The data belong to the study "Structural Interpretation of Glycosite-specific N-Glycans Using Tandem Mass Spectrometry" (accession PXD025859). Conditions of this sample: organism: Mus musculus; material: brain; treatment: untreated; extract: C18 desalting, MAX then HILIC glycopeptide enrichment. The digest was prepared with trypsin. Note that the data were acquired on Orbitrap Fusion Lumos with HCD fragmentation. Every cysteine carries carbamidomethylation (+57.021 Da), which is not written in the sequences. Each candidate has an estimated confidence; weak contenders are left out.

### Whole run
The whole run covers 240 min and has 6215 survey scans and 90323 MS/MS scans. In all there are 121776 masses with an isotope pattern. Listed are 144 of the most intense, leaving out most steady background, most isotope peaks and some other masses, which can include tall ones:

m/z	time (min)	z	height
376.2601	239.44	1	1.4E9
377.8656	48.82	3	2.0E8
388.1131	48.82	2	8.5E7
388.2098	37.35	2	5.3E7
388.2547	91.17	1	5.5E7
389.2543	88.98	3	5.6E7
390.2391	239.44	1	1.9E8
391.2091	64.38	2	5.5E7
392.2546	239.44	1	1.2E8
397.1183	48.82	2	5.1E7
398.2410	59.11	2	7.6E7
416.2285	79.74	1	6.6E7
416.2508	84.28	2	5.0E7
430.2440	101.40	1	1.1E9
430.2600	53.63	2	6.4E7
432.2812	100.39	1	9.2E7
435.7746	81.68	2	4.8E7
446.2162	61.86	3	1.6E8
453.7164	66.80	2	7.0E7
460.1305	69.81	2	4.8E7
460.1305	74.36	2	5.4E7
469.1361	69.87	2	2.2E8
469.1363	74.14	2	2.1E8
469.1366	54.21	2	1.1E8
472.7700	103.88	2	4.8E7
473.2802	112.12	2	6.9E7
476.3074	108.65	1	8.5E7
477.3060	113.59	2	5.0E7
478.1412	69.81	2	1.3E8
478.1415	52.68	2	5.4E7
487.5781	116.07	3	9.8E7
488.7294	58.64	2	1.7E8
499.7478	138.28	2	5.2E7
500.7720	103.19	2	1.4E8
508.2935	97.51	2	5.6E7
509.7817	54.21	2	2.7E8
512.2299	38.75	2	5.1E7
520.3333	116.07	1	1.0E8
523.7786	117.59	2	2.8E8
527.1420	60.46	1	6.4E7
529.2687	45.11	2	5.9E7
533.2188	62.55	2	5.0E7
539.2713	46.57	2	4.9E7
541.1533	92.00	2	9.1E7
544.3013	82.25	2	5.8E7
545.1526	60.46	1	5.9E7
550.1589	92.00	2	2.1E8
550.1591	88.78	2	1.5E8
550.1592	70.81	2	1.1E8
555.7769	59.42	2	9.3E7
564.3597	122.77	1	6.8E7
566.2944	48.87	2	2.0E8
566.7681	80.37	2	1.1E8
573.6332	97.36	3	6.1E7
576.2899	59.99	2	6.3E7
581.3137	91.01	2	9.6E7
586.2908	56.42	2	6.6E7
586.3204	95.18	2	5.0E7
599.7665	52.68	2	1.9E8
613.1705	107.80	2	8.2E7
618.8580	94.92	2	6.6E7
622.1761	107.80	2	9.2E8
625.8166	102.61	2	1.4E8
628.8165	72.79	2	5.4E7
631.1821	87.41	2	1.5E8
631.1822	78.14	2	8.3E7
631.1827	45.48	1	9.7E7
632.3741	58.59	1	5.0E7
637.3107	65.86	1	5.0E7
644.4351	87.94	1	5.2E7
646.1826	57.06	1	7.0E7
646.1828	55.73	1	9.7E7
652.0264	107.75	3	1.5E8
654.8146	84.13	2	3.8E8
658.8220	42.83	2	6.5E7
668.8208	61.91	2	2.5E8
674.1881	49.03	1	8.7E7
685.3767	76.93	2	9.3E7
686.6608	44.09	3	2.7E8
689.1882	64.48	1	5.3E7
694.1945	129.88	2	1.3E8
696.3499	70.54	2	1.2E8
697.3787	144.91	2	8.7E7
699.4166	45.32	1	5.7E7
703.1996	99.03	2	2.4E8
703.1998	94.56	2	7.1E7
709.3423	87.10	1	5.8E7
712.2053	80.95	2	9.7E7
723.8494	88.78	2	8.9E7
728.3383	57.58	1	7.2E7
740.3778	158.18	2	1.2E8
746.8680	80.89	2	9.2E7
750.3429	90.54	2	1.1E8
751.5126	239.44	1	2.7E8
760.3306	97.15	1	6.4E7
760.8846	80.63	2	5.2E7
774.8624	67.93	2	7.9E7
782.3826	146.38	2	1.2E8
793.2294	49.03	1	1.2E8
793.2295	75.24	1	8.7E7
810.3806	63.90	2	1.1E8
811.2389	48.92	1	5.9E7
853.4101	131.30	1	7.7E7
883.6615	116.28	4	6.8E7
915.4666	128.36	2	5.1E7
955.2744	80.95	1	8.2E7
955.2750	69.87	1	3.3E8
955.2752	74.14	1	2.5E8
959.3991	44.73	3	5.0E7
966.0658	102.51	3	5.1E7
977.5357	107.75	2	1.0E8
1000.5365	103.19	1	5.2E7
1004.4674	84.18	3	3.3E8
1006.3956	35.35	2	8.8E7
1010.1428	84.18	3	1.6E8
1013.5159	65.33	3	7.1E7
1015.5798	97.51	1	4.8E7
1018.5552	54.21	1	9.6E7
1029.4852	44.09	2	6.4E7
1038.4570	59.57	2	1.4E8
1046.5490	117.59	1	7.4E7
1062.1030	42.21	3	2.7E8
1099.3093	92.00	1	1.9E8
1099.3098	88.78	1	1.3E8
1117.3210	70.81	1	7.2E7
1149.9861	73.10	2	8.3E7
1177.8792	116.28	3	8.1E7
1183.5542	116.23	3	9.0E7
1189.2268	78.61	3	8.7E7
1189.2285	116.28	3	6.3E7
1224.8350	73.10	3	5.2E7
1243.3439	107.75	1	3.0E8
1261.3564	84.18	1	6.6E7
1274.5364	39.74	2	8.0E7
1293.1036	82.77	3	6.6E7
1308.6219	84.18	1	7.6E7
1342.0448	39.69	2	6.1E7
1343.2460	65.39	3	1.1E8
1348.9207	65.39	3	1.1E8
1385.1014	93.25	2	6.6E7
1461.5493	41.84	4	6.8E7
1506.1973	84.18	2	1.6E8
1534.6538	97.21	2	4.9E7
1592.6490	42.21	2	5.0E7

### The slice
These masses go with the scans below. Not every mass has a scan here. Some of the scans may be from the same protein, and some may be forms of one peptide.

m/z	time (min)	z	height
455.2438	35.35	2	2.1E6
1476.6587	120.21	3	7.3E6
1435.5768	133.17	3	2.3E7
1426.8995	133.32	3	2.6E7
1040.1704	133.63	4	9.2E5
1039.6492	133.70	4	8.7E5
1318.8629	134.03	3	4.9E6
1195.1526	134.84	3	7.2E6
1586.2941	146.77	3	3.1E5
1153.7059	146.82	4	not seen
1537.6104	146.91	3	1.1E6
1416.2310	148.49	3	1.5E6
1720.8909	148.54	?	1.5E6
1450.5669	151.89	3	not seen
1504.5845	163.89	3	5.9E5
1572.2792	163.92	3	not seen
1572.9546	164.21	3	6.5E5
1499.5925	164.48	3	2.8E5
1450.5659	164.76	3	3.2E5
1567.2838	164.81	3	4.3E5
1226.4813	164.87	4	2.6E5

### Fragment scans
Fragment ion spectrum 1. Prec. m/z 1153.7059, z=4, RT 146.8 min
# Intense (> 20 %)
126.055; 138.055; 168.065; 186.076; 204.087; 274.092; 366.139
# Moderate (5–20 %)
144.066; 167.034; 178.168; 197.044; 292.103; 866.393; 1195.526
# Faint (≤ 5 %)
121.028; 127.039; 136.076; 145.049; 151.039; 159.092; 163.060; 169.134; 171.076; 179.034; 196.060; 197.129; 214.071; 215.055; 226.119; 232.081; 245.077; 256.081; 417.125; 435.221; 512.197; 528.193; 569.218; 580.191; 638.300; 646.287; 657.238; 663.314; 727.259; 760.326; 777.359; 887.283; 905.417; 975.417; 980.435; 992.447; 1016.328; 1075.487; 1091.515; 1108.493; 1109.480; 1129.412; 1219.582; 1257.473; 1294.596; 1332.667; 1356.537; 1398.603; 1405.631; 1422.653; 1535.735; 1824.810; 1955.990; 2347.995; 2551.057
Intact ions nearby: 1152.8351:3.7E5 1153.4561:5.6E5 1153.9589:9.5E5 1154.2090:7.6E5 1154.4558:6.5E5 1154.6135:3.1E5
Matches: {"VSGANPMSSNK, glycosylated (about 3518 Da of glycan, composition uncertain), taking the precursor as the M+2 isotope peak": "fairly confident, 90%"}
Protein: Thy-1 membrane glycoprotein (Thy1, P01831)
Fragment matches:
435.221,y4
663.314,y6
777.359,y7
905.417,y9
992.447,y10
646.287,y6-NH3
760.326,y7-NH3
975.417,y10-NH3
226.119,b3-H2O
138.055,HexNAc fragment oxonium
144.066,HexNAc fragment oxonium
168.065,HexNAc-2H2O oxonium
186.076,HexNAc-H2O oxonium
204.087,HexNAc oxonium
274.092,NeuAc-H2O oxonium
292.103,NeuAc oxonium
366.139,HexHexNAc oxonium
512.197,HexHexNAcFuc oxonium
528.193,Hex2HexNAc oxonium
657.238,HexHexNAcNeuAc oxonium
1091.515,Y0
1294.596,Y1

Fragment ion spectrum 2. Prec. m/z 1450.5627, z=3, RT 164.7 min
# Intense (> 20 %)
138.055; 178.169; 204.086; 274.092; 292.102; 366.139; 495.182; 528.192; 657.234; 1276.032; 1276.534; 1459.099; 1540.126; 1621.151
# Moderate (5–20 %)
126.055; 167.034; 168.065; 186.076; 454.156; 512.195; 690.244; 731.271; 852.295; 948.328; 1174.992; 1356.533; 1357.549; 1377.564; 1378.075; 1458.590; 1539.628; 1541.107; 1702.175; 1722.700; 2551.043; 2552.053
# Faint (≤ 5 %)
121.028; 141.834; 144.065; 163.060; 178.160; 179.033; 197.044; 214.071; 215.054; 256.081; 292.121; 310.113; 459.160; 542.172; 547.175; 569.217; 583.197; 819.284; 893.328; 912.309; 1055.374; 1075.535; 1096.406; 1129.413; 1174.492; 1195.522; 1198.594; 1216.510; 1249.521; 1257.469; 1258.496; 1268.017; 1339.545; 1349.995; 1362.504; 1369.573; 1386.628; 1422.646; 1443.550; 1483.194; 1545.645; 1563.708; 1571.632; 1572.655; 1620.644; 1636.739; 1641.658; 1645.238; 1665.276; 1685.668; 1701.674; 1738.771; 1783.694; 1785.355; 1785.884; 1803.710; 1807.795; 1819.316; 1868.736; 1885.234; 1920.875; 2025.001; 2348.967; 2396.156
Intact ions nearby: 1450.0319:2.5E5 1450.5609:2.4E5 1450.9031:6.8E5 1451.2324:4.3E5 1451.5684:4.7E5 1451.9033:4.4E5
Matches: {"DEGDYFCELQVSGANPMSSNK carrying about 2002 Da of N-glycan of unsettled composition": "fairly confident, 90%"}
Protein: Thy-1 membrane glycoprotein (Thy1, P01831)
Fragment matches:
1129.413,b9
1257.469,b10
1356.533,b11
1443.550,b12
1571.632,b14
1685.668,b15
138.055,HexNAc fragment oxonium
144.065,HexNAc fragment oxonium
168.065,HexNAc-2H2O oxonium
186.076,HexNAc-H2O oxonium
204.086,HexNAc oxonium
274.092,NeuAc-H2O oxonium
292.102,NeuAc oxonium
366.139,HexHexNAc oxonium
528.192,Hex2HexNAc oxonium
657.234,HexHexNAcNeuAc oxonium
1174.492,Y0²⁺
1276.032,Y1²⁺
1377.564,Y2²⁺
1458.590,Y3²⁺
1539.628,Y4²⁺
1620.644,Y5²⁺
2551.043,Y1
1174.992,Y0²⁺+i
1276.534,Y1²⁺+i
1459.099,Y3²⁺+i
2552.053,Y1+i

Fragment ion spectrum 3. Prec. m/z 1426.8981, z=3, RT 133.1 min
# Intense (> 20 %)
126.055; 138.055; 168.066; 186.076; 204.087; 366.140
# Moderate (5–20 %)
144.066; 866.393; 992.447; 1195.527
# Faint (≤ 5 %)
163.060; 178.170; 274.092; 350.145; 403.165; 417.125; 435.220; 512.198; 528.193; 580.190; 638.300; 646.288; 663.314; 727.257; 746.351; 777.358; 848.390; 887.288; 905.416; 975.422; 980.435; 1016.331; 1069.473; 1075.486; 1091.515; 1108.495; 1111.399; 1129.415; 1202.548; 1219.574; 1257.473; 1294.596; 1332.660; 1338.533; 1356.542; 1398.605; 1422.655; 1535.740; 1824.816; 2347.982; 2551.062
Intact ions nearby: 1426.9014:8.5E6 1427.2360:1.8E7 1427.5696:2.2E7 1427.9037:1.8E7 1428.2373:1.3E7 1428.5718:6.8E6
Matches: {"VSGANPMSSNK with an N-glycan of about 3186 Da, composition not settled, taking the precursor as the M+1 isotope peak": "fairly confident, 90%"}
Protein: Thy-1 membrane glycoprotein (Thy1, P01831)
Fragment matches:
435.220,y4
663.314,y6
777.358,y7
848.390,y8
905.416,y9
992.447,y10
646.288,y6-NH3
975.422,y10-NH3
138.055,HexNAc fragment oxonium
144.066,HexNAc fragment oxonium
168.066,HexNAc-2H2O oxonium
186.076,HexNAc-H2O oxonium
204.087,HexNAc oxonium
274.092,NeuAc-H2O oxonium
366.140,HexHexNAc oxonium
512.198,HexHexNAcFuc oxonium
528.193,Hex2HexNAc oxonium
1091.515,Y0
1294.596,Y1
403.165,PMSS internal

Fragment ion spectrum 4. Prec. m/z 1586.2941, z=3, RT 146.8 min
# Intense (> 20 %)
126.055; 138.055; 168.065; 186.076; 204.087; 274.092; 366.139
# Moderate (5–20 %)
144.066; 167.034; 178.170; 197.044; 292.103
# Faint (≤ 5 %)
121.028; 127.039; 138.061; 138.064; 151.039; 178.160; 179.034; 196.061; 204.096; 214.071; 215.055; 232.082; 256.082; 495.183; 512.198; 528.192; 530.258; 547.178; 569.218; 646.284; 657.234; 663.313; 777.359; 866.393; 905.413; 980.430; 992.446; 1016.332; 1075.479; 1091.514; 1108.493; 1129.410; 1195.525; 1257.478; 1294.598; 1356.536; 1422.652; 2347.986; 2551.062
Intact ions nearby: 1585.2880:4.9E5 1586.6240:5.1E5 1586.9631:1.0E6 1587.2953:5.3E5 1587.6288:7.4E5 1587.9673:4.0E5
Matches: {"VSGANPMSSNK carrying about 3664 Da of N-glycan of unsettled composition, taking the precursor as the M+1 isotope peak": "fairly confident, 90%"}
Protein: Thy-1 membrane glycoprotein (Thy1, P01831)
Fragment matches:
663.313,y6
777.359,y7
905.413,y9
992.446,y10
646.284,y6-NH3
138.055,HexNAc fragment oxonium
144.066,HexNAc fragment oxonium
168.065,HexNAc-2H2O oxonium
186.076,HexNAc-H2O oxonium
204.087,HexNAc oxonium
274.092,NeuAc-H2O oxonium
292.103,NeuAc oxonium
366.139,HexHexNAc oxonium
512.198,HexHexNAcFuc oxonium
528.192,Hex2HexNAc oxonium
657.234,HexHexNAcNeuAc oxonium
1091.514,Y0
1294.598,Y1

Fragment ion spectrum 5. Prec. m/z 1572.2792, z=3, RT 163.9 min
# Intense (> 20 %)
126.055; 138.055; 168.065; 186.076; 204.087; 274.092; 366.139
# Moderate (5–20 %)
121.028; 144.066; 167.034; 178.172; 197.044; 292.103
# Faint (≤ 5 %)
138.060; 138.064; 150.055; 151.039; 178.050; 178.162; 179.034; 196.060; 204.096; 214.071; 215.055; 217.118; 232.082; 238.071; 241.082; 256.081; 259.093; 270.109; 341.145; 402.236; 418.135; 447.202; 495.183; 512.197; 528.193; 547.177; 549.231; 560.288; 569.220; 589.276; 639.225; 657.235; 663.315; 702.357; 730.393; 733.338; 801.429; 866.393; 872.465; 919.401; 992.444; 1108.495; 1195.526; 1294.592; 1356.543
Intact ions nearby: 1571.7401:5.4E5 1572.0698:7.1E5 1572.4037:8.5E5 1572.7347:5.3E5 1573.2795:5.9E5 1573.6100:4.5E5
Matches: unknown

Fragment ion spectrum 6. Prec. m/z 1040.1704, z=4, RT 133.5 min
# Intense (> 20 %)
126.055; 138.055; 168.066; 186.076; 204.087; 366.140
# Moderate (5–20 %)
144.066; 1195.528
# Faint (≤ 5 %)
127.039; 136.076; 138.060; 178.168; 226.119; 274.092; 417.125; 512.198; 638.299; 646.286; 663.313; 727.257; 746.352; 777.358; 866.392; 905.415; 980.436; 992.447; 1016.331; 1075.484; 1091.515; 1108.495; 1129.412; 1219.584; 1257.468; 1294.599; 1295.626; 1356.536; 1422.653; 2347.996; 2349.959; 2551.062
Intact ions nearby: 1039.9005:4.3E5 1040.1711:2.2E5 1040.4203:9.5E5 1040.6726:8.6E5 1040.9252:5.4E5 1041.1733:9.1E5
Matches: {"VSGANPMSSNK carrying about 3065 Da of N-glycan of unsettled composition, taking the precursor as the M+1 isotope peak": "fairly confident, 90%"}
Protein: Thy-1 membrane glycoprotein (Thy1, P01831)
Fragment matches:
663.313,y6
777.358,y7
905.415,y9
992.447,y10
646.286,y6-NH3
226.119,b3-H2O
138.055,HexNAc fragment oxonium
144.066,HexNAc fragment oxonium
168.066,HexNAc-2H2O oxonium
186.076,HexNAc-H2O oxonium
204.087,HexNAc oxonium
274.092,NeuAc-H2O oxonium
366.140,HexHexNAc oxonium
512.198,HexHexNAcFuc oxonium
1091.515,Y0
1294.599,Y1

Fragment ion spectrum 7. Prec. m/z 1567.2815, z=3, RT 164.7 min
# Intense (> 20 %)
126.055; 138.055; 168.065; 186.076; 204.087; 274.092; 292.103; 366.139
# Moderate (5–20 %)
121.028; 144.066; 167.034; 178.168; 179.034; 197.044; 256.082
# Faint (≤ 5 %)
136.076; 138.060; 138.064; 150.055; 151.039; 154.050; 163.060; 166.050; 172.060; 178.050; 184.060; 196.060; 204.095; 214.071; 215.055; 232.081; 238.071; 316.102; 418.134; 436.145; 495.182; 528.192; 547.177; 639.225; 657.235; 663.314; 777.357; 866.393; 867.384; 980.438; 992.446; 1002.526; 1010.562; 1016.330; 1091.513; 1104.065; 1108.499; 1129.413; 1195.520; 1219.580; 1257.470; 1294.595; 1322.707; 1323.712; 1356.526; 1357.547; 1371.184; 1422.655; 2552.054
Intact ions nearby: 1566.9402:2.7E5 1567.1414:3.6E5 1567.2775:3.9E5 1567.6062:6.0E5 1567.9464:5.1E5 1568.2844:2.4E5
Matches: not identified

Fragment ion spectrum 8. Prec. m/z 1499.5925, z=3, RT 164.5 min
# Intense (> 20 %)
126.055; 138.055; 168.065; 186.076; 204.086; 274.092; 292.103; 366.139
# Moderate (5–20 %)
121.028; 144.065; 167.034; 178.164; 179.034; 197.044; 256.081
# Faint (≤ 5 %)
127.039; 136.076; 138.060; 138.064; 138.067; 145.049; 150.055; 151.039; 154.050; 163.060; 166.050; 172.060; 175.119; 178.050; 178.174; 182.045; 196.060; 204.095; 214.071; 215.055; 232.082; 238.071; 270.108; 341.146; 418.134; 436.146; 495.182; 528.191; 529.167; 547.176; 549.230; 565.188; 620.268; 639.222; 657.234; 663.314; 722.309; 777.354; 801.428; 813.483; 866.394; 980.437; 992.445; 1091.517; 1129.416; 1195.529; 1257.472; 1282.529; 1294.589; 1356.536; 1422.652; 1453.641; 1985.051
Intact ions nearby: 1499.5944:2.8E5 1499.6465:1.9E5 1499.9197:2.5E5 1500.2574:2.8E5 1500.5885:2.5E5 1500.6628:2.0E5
Matches: unidentified

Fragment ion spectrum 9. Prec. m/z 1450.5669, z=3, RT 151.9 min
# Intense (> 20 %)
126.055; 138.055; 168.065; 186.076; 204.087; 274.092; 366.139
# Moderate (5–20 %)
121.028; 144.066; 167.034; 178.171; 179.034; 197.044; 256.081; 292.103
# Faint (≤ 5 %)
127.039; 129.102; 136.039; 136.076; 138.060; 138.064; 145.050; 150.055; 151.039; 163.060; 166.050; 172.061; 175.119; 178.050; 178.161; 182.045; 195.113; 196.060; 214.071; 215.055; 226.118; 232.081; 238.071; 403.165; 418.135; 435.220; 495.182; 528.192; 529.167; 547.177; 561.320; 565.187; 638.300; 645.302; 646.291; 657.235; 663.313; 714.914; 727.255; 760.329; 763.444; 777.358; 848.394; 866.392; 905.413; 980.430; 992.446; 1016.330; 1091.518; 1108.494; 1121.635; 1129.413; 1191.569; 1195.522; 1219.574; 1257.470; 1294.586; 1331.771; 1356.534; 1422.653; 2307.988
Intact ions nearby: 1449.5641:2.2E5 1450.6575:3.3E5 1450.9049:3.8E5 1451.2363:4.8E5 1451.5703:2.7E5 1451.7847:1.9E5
Matches: unknown

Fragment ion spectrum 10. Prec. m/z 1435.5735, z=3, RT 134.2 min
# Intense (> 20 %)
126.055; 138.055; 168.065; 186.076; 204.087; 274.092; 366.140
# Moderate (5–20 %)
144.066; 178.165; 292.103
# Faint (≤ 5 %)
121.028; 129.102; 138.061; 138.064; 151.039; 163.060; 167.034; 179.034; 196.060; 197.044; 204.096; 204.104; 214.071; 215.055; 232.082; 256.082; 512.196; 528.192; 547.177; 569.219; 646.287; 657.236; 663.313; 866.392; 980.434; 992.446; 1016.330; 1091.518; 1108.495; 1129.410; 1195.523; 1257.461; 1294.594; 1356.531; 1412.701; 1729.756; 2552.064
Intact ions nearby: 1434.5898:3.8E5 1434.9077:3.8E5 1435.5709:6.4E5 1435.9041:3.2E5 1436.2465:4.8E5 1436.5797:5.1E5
Matches: {"VSGANPMSSNK with an N-glycan of about 3211 Da, composition not settled, taking the precursor as the M+2 isotope peak": "fairly confident, 90%"}
Protein: Thy-1 membrane glycoprotein (Thy1, P01831)
Fragment matches:
663.313,y6
992.446,y10
129.102,y1-H2O
646.287,y6-NH3
138.055,HexNAc fragment oxonium
144.066,HexNAc fragment oxonium
168.065,HexNAc-2H2O oxonium
186.076,HexNAc-H2O oxonium
204.087,HexNAc oxonium
274.092,NeuAc-H2O oxonium
292.103,NeuAc oxonium
366.140,HexHexNAc oxonium
512.196,HexHexNAcFuc oxonium
528.192,Hex2HexNAc oxonium
657.236,HexHexNAcNeuAc oxonium
1091.518,Y0
1294.594,Y1

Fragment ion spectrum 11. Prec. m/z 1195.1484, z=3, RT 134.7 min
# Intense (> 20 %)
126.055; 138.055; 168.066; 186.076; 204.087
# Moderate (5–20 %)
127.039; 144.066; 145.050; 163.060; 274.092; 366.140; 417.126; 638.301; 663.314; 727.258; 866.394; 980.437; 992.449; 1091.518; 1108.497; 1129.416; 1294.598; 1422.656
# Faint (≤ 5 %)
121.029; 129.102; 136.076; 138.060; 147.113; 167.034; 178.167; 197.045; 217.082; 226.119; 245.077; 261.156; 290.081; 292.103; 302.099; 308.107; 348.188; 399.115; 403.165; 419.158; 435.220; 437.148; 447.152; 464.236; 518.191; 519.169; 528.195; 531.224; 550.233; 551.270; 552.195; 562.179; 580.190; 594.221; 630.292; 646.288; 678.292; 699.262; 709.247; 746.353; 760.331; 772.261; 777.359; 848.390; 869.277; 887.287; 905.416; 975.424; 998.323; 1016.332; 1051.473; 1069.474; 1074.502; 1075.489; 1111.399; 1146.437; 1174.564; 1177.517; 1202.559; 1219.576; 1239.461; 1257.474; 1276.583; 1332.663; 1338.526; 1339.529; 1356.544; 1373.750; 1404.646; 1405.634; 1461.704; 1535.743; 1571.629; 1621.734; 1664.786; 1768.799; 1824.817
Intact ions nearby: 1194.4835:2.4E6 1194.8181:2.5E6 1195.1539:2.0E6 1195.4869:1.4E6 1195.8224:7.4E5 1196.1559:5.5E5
Matches: {"VSGANPMSSNK with an N-glycan of about 2491 Da, composition not settled, taking the precursor as the M+1 isotope peak": "fairly confident, 90%"}
Protein: Thy-1 membrane glycoprotein (Thy1, P01831)
Fragment matches:
147.113,y1
261.156,y2
348.188,y3
435.220,y4
663.314,y6
777.359,y7
848.390,y8
905.416,y9
992.449,y10
129.102,y1-H2O
646.288,y6-NH3
760.331,y7-NH3
975.424,y10-NH3
226.119,b3-H2O
138.055,HexNAc fragment oxonium
144.066,HexNAc fragment oxonium
168.066,HexNAc-2H2O oxonium
186.076,HexNAc-H2O oxonium
204.087,HexNAc oxonium
274.092,NeuAc-H2O oxonium
292.103,NeuAc oxonium
366.140,HexHexNAc oxonium
528.195,Hex2HexNAc oxonium
1091.518,Y0
1294.598,Y1
403.165,PMSS internal

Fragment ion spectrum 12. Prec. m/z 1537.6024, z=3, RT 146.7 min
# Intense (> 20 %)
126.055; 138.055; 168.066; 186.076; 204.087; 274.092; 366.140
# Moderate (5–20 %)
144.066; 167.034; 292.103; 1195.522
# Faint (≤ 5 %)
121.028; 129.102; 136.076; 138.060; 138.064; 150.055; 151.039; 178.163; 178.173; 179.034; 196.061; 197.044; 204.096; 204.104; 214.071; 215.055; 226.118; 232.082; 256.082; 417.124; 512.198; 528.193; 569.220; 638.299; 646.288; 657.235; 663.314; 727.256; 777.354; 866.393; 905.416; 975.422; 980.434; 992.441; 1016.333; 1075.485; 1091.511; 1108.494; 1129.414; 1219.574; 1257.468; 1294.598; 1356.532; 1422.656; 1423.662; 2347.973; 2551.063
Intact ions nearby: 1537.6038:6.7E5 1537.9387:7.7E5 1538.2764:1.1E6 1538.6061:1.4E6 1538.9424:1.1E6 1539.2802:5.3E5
Matches: {"VSGANPMSSNK, glycosylated (about 3518 Da of glycan, composition uncertain), taking the precursor as the M+1 isotope peak": "fairly confident, 90%"}
Protein: Thy-1 membrane glycoprotein (Thy1, P01831)
Fragment matches:
663.314,y6
777.354,y7
905.416,y9
992.441,y10
129.102,y1-H2O
646.288,y6-NH3
975.422,y10-NH3
226.118,b3-H2O
138.055,HexNAc fragment oxonium
144.066,HexNAc fragment oxonium
168.066,HexNAc-2H2O oxonium
186.076,HexNAc-H2O oxonium
204.087,HexNAc oxonium
274.092,NeuAc-H2O oxonium
292.103,NeuAc oxonium
366.140,HexHexNAc oxonium
512.198,HexHexNAcFuc oxonium
528.193,Hex2HexNAc oxonium
657.235,HexHexNAcNeuAc oxonium
1091.511,Y0
1294.598,Y1

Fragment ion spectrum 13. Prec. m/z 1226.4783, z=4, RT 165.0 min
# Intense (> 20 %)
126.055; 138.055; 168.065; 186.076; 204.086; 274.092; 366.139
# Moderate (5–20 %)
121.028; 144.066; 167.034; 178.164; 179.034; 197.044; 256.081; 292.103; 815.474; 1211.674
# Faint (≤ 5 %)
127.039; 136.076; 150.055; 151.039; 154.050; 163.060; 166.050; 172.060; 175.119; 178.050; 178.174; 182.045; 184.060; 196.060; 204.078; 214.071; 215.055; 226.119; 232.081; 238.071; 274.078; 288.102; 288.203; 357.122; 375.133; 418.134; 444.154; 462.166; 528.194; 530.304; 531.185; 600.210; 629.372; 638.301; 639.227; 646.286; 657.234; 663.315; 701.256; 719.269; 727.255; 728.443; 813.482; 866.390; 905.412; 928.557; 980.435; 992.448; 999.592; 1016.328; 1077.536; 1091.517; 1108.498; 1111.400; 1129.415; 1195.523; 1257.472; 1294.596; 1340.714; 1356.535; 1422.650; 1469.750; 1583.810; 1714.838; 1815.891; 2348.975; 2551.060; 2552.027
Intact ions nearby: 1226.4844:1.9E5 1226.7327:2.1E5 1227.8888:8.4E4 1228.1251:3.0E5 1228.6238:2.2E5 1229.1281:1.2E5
Matches: no peptide assigned

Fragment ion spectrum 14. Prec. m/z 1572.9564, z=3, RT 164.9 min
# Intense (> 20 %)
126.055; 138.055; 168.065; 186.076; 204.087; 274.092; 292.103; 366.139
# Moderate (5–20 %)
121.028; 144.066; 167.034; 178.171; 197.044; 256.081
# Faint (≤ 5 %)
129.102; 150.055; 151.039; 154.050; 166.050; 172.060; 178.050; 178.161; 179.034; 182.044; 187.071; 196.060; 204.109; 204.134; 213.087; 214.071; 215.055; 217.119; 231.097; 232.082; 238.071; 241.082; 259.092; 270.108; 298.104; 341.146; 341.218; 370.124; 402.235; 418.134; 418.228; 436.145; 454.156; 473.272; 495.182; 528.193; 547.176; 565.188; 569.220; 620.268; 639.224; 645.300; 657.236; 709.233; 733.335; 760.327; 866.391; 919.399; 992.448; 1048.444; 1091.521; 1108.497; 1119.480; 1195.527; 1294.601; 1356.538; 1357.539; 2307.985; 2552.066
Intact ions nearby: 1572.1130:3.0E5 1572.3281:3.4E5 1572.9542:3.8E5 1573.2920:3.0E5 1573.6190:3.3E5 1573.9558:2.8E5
Matches: no confident match

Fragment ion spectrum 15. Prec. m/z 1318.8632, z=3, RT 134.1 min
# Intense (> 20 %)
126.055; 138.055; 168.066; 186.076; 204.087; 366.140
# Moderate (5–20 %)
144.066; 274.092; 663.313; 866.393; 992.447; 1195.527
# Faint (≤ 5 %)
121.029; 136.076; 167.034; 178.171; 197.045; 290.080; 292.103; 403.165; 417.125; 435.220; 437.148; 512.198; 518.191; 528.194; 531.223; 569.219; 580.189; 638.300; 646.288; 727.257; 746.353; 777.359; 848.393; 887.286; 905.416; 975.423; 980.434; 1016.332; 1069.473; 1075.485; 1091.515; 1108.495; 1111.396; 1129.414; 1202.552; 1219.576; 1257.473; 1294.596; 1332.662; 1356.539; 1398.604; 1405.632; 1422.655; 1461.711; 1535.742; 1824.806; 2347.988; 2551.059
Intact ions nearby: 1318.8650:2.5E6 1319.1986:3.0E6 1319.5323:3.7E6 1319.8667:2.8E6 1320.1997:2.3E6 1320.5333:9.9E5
Matches: {"VSGANPMSSNK, glycosylated (about 2862 Da of glycan, composition uncertain), taking the precursor as the M+1 isotope peak": "fairly confident, 90%"}
Protein: Thy-1 membrane glycoprotein (Thy1, P01831)
Fragment matches:
435.220,y4
663.313,y6
777.359,y7
848.393,y8
905.416,y9
992.447,y10
646.288,y6-NH3
975.423,y10-NH3
138.055,HexNAc fragment oxonium
144.066,HexNAc fragment oxonium
168.066,HexNAc-2H2O oxonium
186.076,HexNAc-H2O oxonium
204.087,HexNAc oxonium
274.092,NeuAc-H2O oxonium
292.103,NeuAc oxonium
366.140,HexHexNAc oxonium
512.198,HexHexNAcFuc oxonium
528.194,Hex2HexNAc oxonium
1091.515,Y0
1294.596,Y1
403.165,PMSS internal

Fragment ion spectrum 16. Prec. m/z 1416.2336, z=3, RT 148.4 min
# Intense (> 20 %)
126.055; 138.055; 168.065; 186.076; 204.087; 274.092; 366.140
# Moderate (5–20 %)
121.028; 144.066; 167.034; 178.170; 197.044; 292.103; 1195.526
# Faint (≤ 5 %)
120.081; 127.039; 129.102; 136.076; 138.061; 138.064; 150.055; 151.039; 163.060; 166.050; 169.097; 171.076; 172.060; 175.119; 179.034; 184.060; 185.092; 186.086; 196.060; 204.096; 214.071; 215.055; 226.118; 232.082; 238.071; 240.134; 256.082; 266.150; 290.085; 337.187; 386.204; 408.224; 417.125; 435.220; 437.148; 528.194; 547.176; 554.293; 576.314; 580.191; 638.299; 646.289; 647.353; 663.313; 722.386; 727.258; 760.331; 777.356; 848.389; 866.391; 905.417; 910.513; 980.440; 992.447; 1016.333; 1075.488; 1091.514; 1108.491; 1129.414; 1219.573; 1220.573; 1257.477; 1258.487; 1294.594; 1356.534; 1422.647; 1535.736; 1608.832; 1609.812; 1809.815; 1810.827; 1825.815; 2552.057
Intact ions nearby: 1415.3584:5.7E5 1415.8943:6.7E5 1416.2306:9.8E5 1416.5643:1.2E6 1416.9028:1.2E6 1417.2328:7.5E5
Matches: {"VSGANPMSSNK, glycosylated (about 3155 Da of glycan, composition uncertain)": "fairly confident, 90%"}
Protein: Thy-1 membrane glycoprotein (Thy1, P01831)
Fragment matches:
435.220,y4
663.313,y6
777.356,y7
848.389,y8
905.417,y9
992.447,y10
129.102,y1-H2O
646.289,y6-NH3
760.331,y7-NH3
169.097,b2-H2O
226.118,b3-H2O
138.055,HexNAc fragment oxonium
144.066,HexNAc fragment oxonium
168.065,HexNAc-2H2O oxonium
186.076,HexNAc-H2O oxonium
204.087,HexNAc oxonium
274.092,NeuAc-H2O oxonium
292.103,NeuAc oxonium
366.140,HexHexNAc oxonium
528.194,Hex2HexNAc oxonium
1091.514,Y0
1294.594,Y1
186.086,AN internal

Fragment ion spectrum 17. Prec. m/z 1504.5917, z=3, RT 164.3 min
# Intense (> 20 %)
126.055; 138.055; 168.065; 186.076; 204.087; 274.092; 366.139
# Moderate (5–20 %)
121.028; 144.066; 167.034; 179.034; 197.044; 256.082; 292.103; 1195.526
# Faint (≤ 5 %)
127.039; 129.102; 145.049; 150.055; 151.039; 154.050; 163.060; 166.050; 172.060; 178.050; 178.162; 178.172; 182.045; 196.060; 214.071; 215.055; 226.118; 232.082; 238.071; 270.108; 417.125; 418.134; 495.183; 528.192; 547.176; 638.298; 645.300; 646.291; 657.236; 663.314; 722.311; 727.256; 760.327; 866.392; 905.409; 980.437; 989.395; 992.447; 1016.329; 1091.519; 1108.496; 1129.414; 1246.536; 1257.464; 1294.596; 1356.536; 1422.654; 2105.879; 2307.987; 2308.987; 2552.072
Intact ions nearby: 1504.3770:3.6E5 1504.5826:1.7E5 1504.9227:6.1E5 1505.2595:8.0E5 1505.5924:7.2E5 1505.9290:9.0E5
Matches: unknown

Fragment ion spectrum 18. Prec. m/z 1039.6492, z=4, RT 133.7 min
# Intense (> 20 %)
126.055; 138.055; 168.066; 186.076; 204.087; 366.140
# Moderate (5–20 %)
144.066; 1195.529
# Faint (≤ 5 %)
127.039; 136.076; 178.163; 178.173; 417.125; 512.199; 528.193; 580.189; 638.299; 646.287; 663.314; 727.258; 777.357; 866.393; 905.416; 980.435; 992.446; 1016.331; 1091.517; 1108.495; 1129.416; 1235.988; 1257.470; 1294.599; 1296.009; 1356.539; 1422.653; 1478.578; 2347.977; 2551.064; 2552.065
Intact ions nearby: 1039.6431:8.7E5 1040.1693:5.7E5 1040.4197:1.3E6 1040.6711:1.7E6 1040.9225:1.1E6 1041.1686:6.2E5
Matches: {"VSGANPMSSNK carrying about 3064 Da of N-glycan of unsettled composition": "fairly confident, 90%"}
Protein: Thy-1 membrane glycoprotein (Thy1, P01831)
Fragment matches:
663.314,y6
777.357,y7
905.416,y9
992.446,y10
646.287,y6-NH3
138.055,HexNAc fragment oxonium
144.066,HexNAc fragment oxonium
168.066,HexNAc-2H2O oxonium
186.076,HexNAc-H2O oxonium
204.087,HexNAc oxonium
366.140,HexHexNAc oxonium
528.193,Hex2HexNAc oxonium
1091.517,Y0
1294.599,Y1

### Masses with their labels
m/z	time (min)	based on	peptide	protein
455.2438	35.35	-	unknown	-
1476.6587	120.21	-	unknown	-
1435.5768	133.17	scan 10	VSGANPMSSNK with an N-glycan of about 3211 Da, composition not settled, taking the precursor as the M+2 isotope peak	Thy1
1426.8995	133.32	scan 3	VSGANPMSSNK carrying about 3186 Da of N-glycan of unsettled composition, taking the precursor as the M+1 isotope peak	Thy1
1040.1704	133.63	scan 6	VSGANPMSSNK, glycosylated (about 3065 Da of glycan, composition uncertain), taking the precursor as the M+1 isotope peak	Thy1
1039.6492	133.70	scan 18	VSGANPMSSNK, glycosylated (about 3064 Da of glycan, composition uncertain)	Thy1
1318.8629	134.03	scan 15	VSGANPMSSNK carrying about 2862 Da of N-glycan of unsettled composition, taking the precursor as the M+1 isotope peak	Thy1
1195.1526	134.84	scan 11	VSGANPMSSNK with an N-glycan of about 2491 Da, composition not settled, taking the precursor as the M+1 isotope peak	Thy1
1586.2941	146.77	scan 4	VSGANPMSSNK with an N-glycan of about 3664 Da, composition not settled, taking the precursor as the M+1 isotope peak	Thy1
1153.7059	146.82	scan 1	VSGANPMSSNK with an N-glycan of about 3518 Da, composition not settled, taking the precursor as the M+2 isotope peak	Thy1
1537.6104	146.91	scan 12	VSGANPMSSNK, glycosylated (about 3518 Da of glycan, composition uncertain), taking the precursor as the M+1 isotope peak	Thy1
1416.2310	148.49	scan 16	VSGANPMSSNK plus an N-glycan near 3155 Da; its composition is open	Thy1
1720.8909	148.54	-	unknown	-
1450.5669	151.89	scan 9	unknown	-
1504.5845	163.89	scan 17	unknown	-
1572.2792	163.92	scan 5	unknown	-
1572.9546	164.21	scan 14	unknown	-
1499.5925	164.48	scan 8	unknown	-
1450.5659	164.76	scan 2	DEGDYFCELQVSGANPMSSNK with an N-glycan of about 2002 Da, composition not settled	Thy1
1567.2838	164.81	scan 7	unknown	-
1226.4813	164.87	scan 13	unknown	-

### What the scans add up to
- Scans 1, 2, 3, 4, 6, 10, 11, 12, 15, 16 and 18: 2 peptides of Thy-1 membrane glycoprotein (Thy1, P01831). These scans cover residues 99-119 of its 162 residues.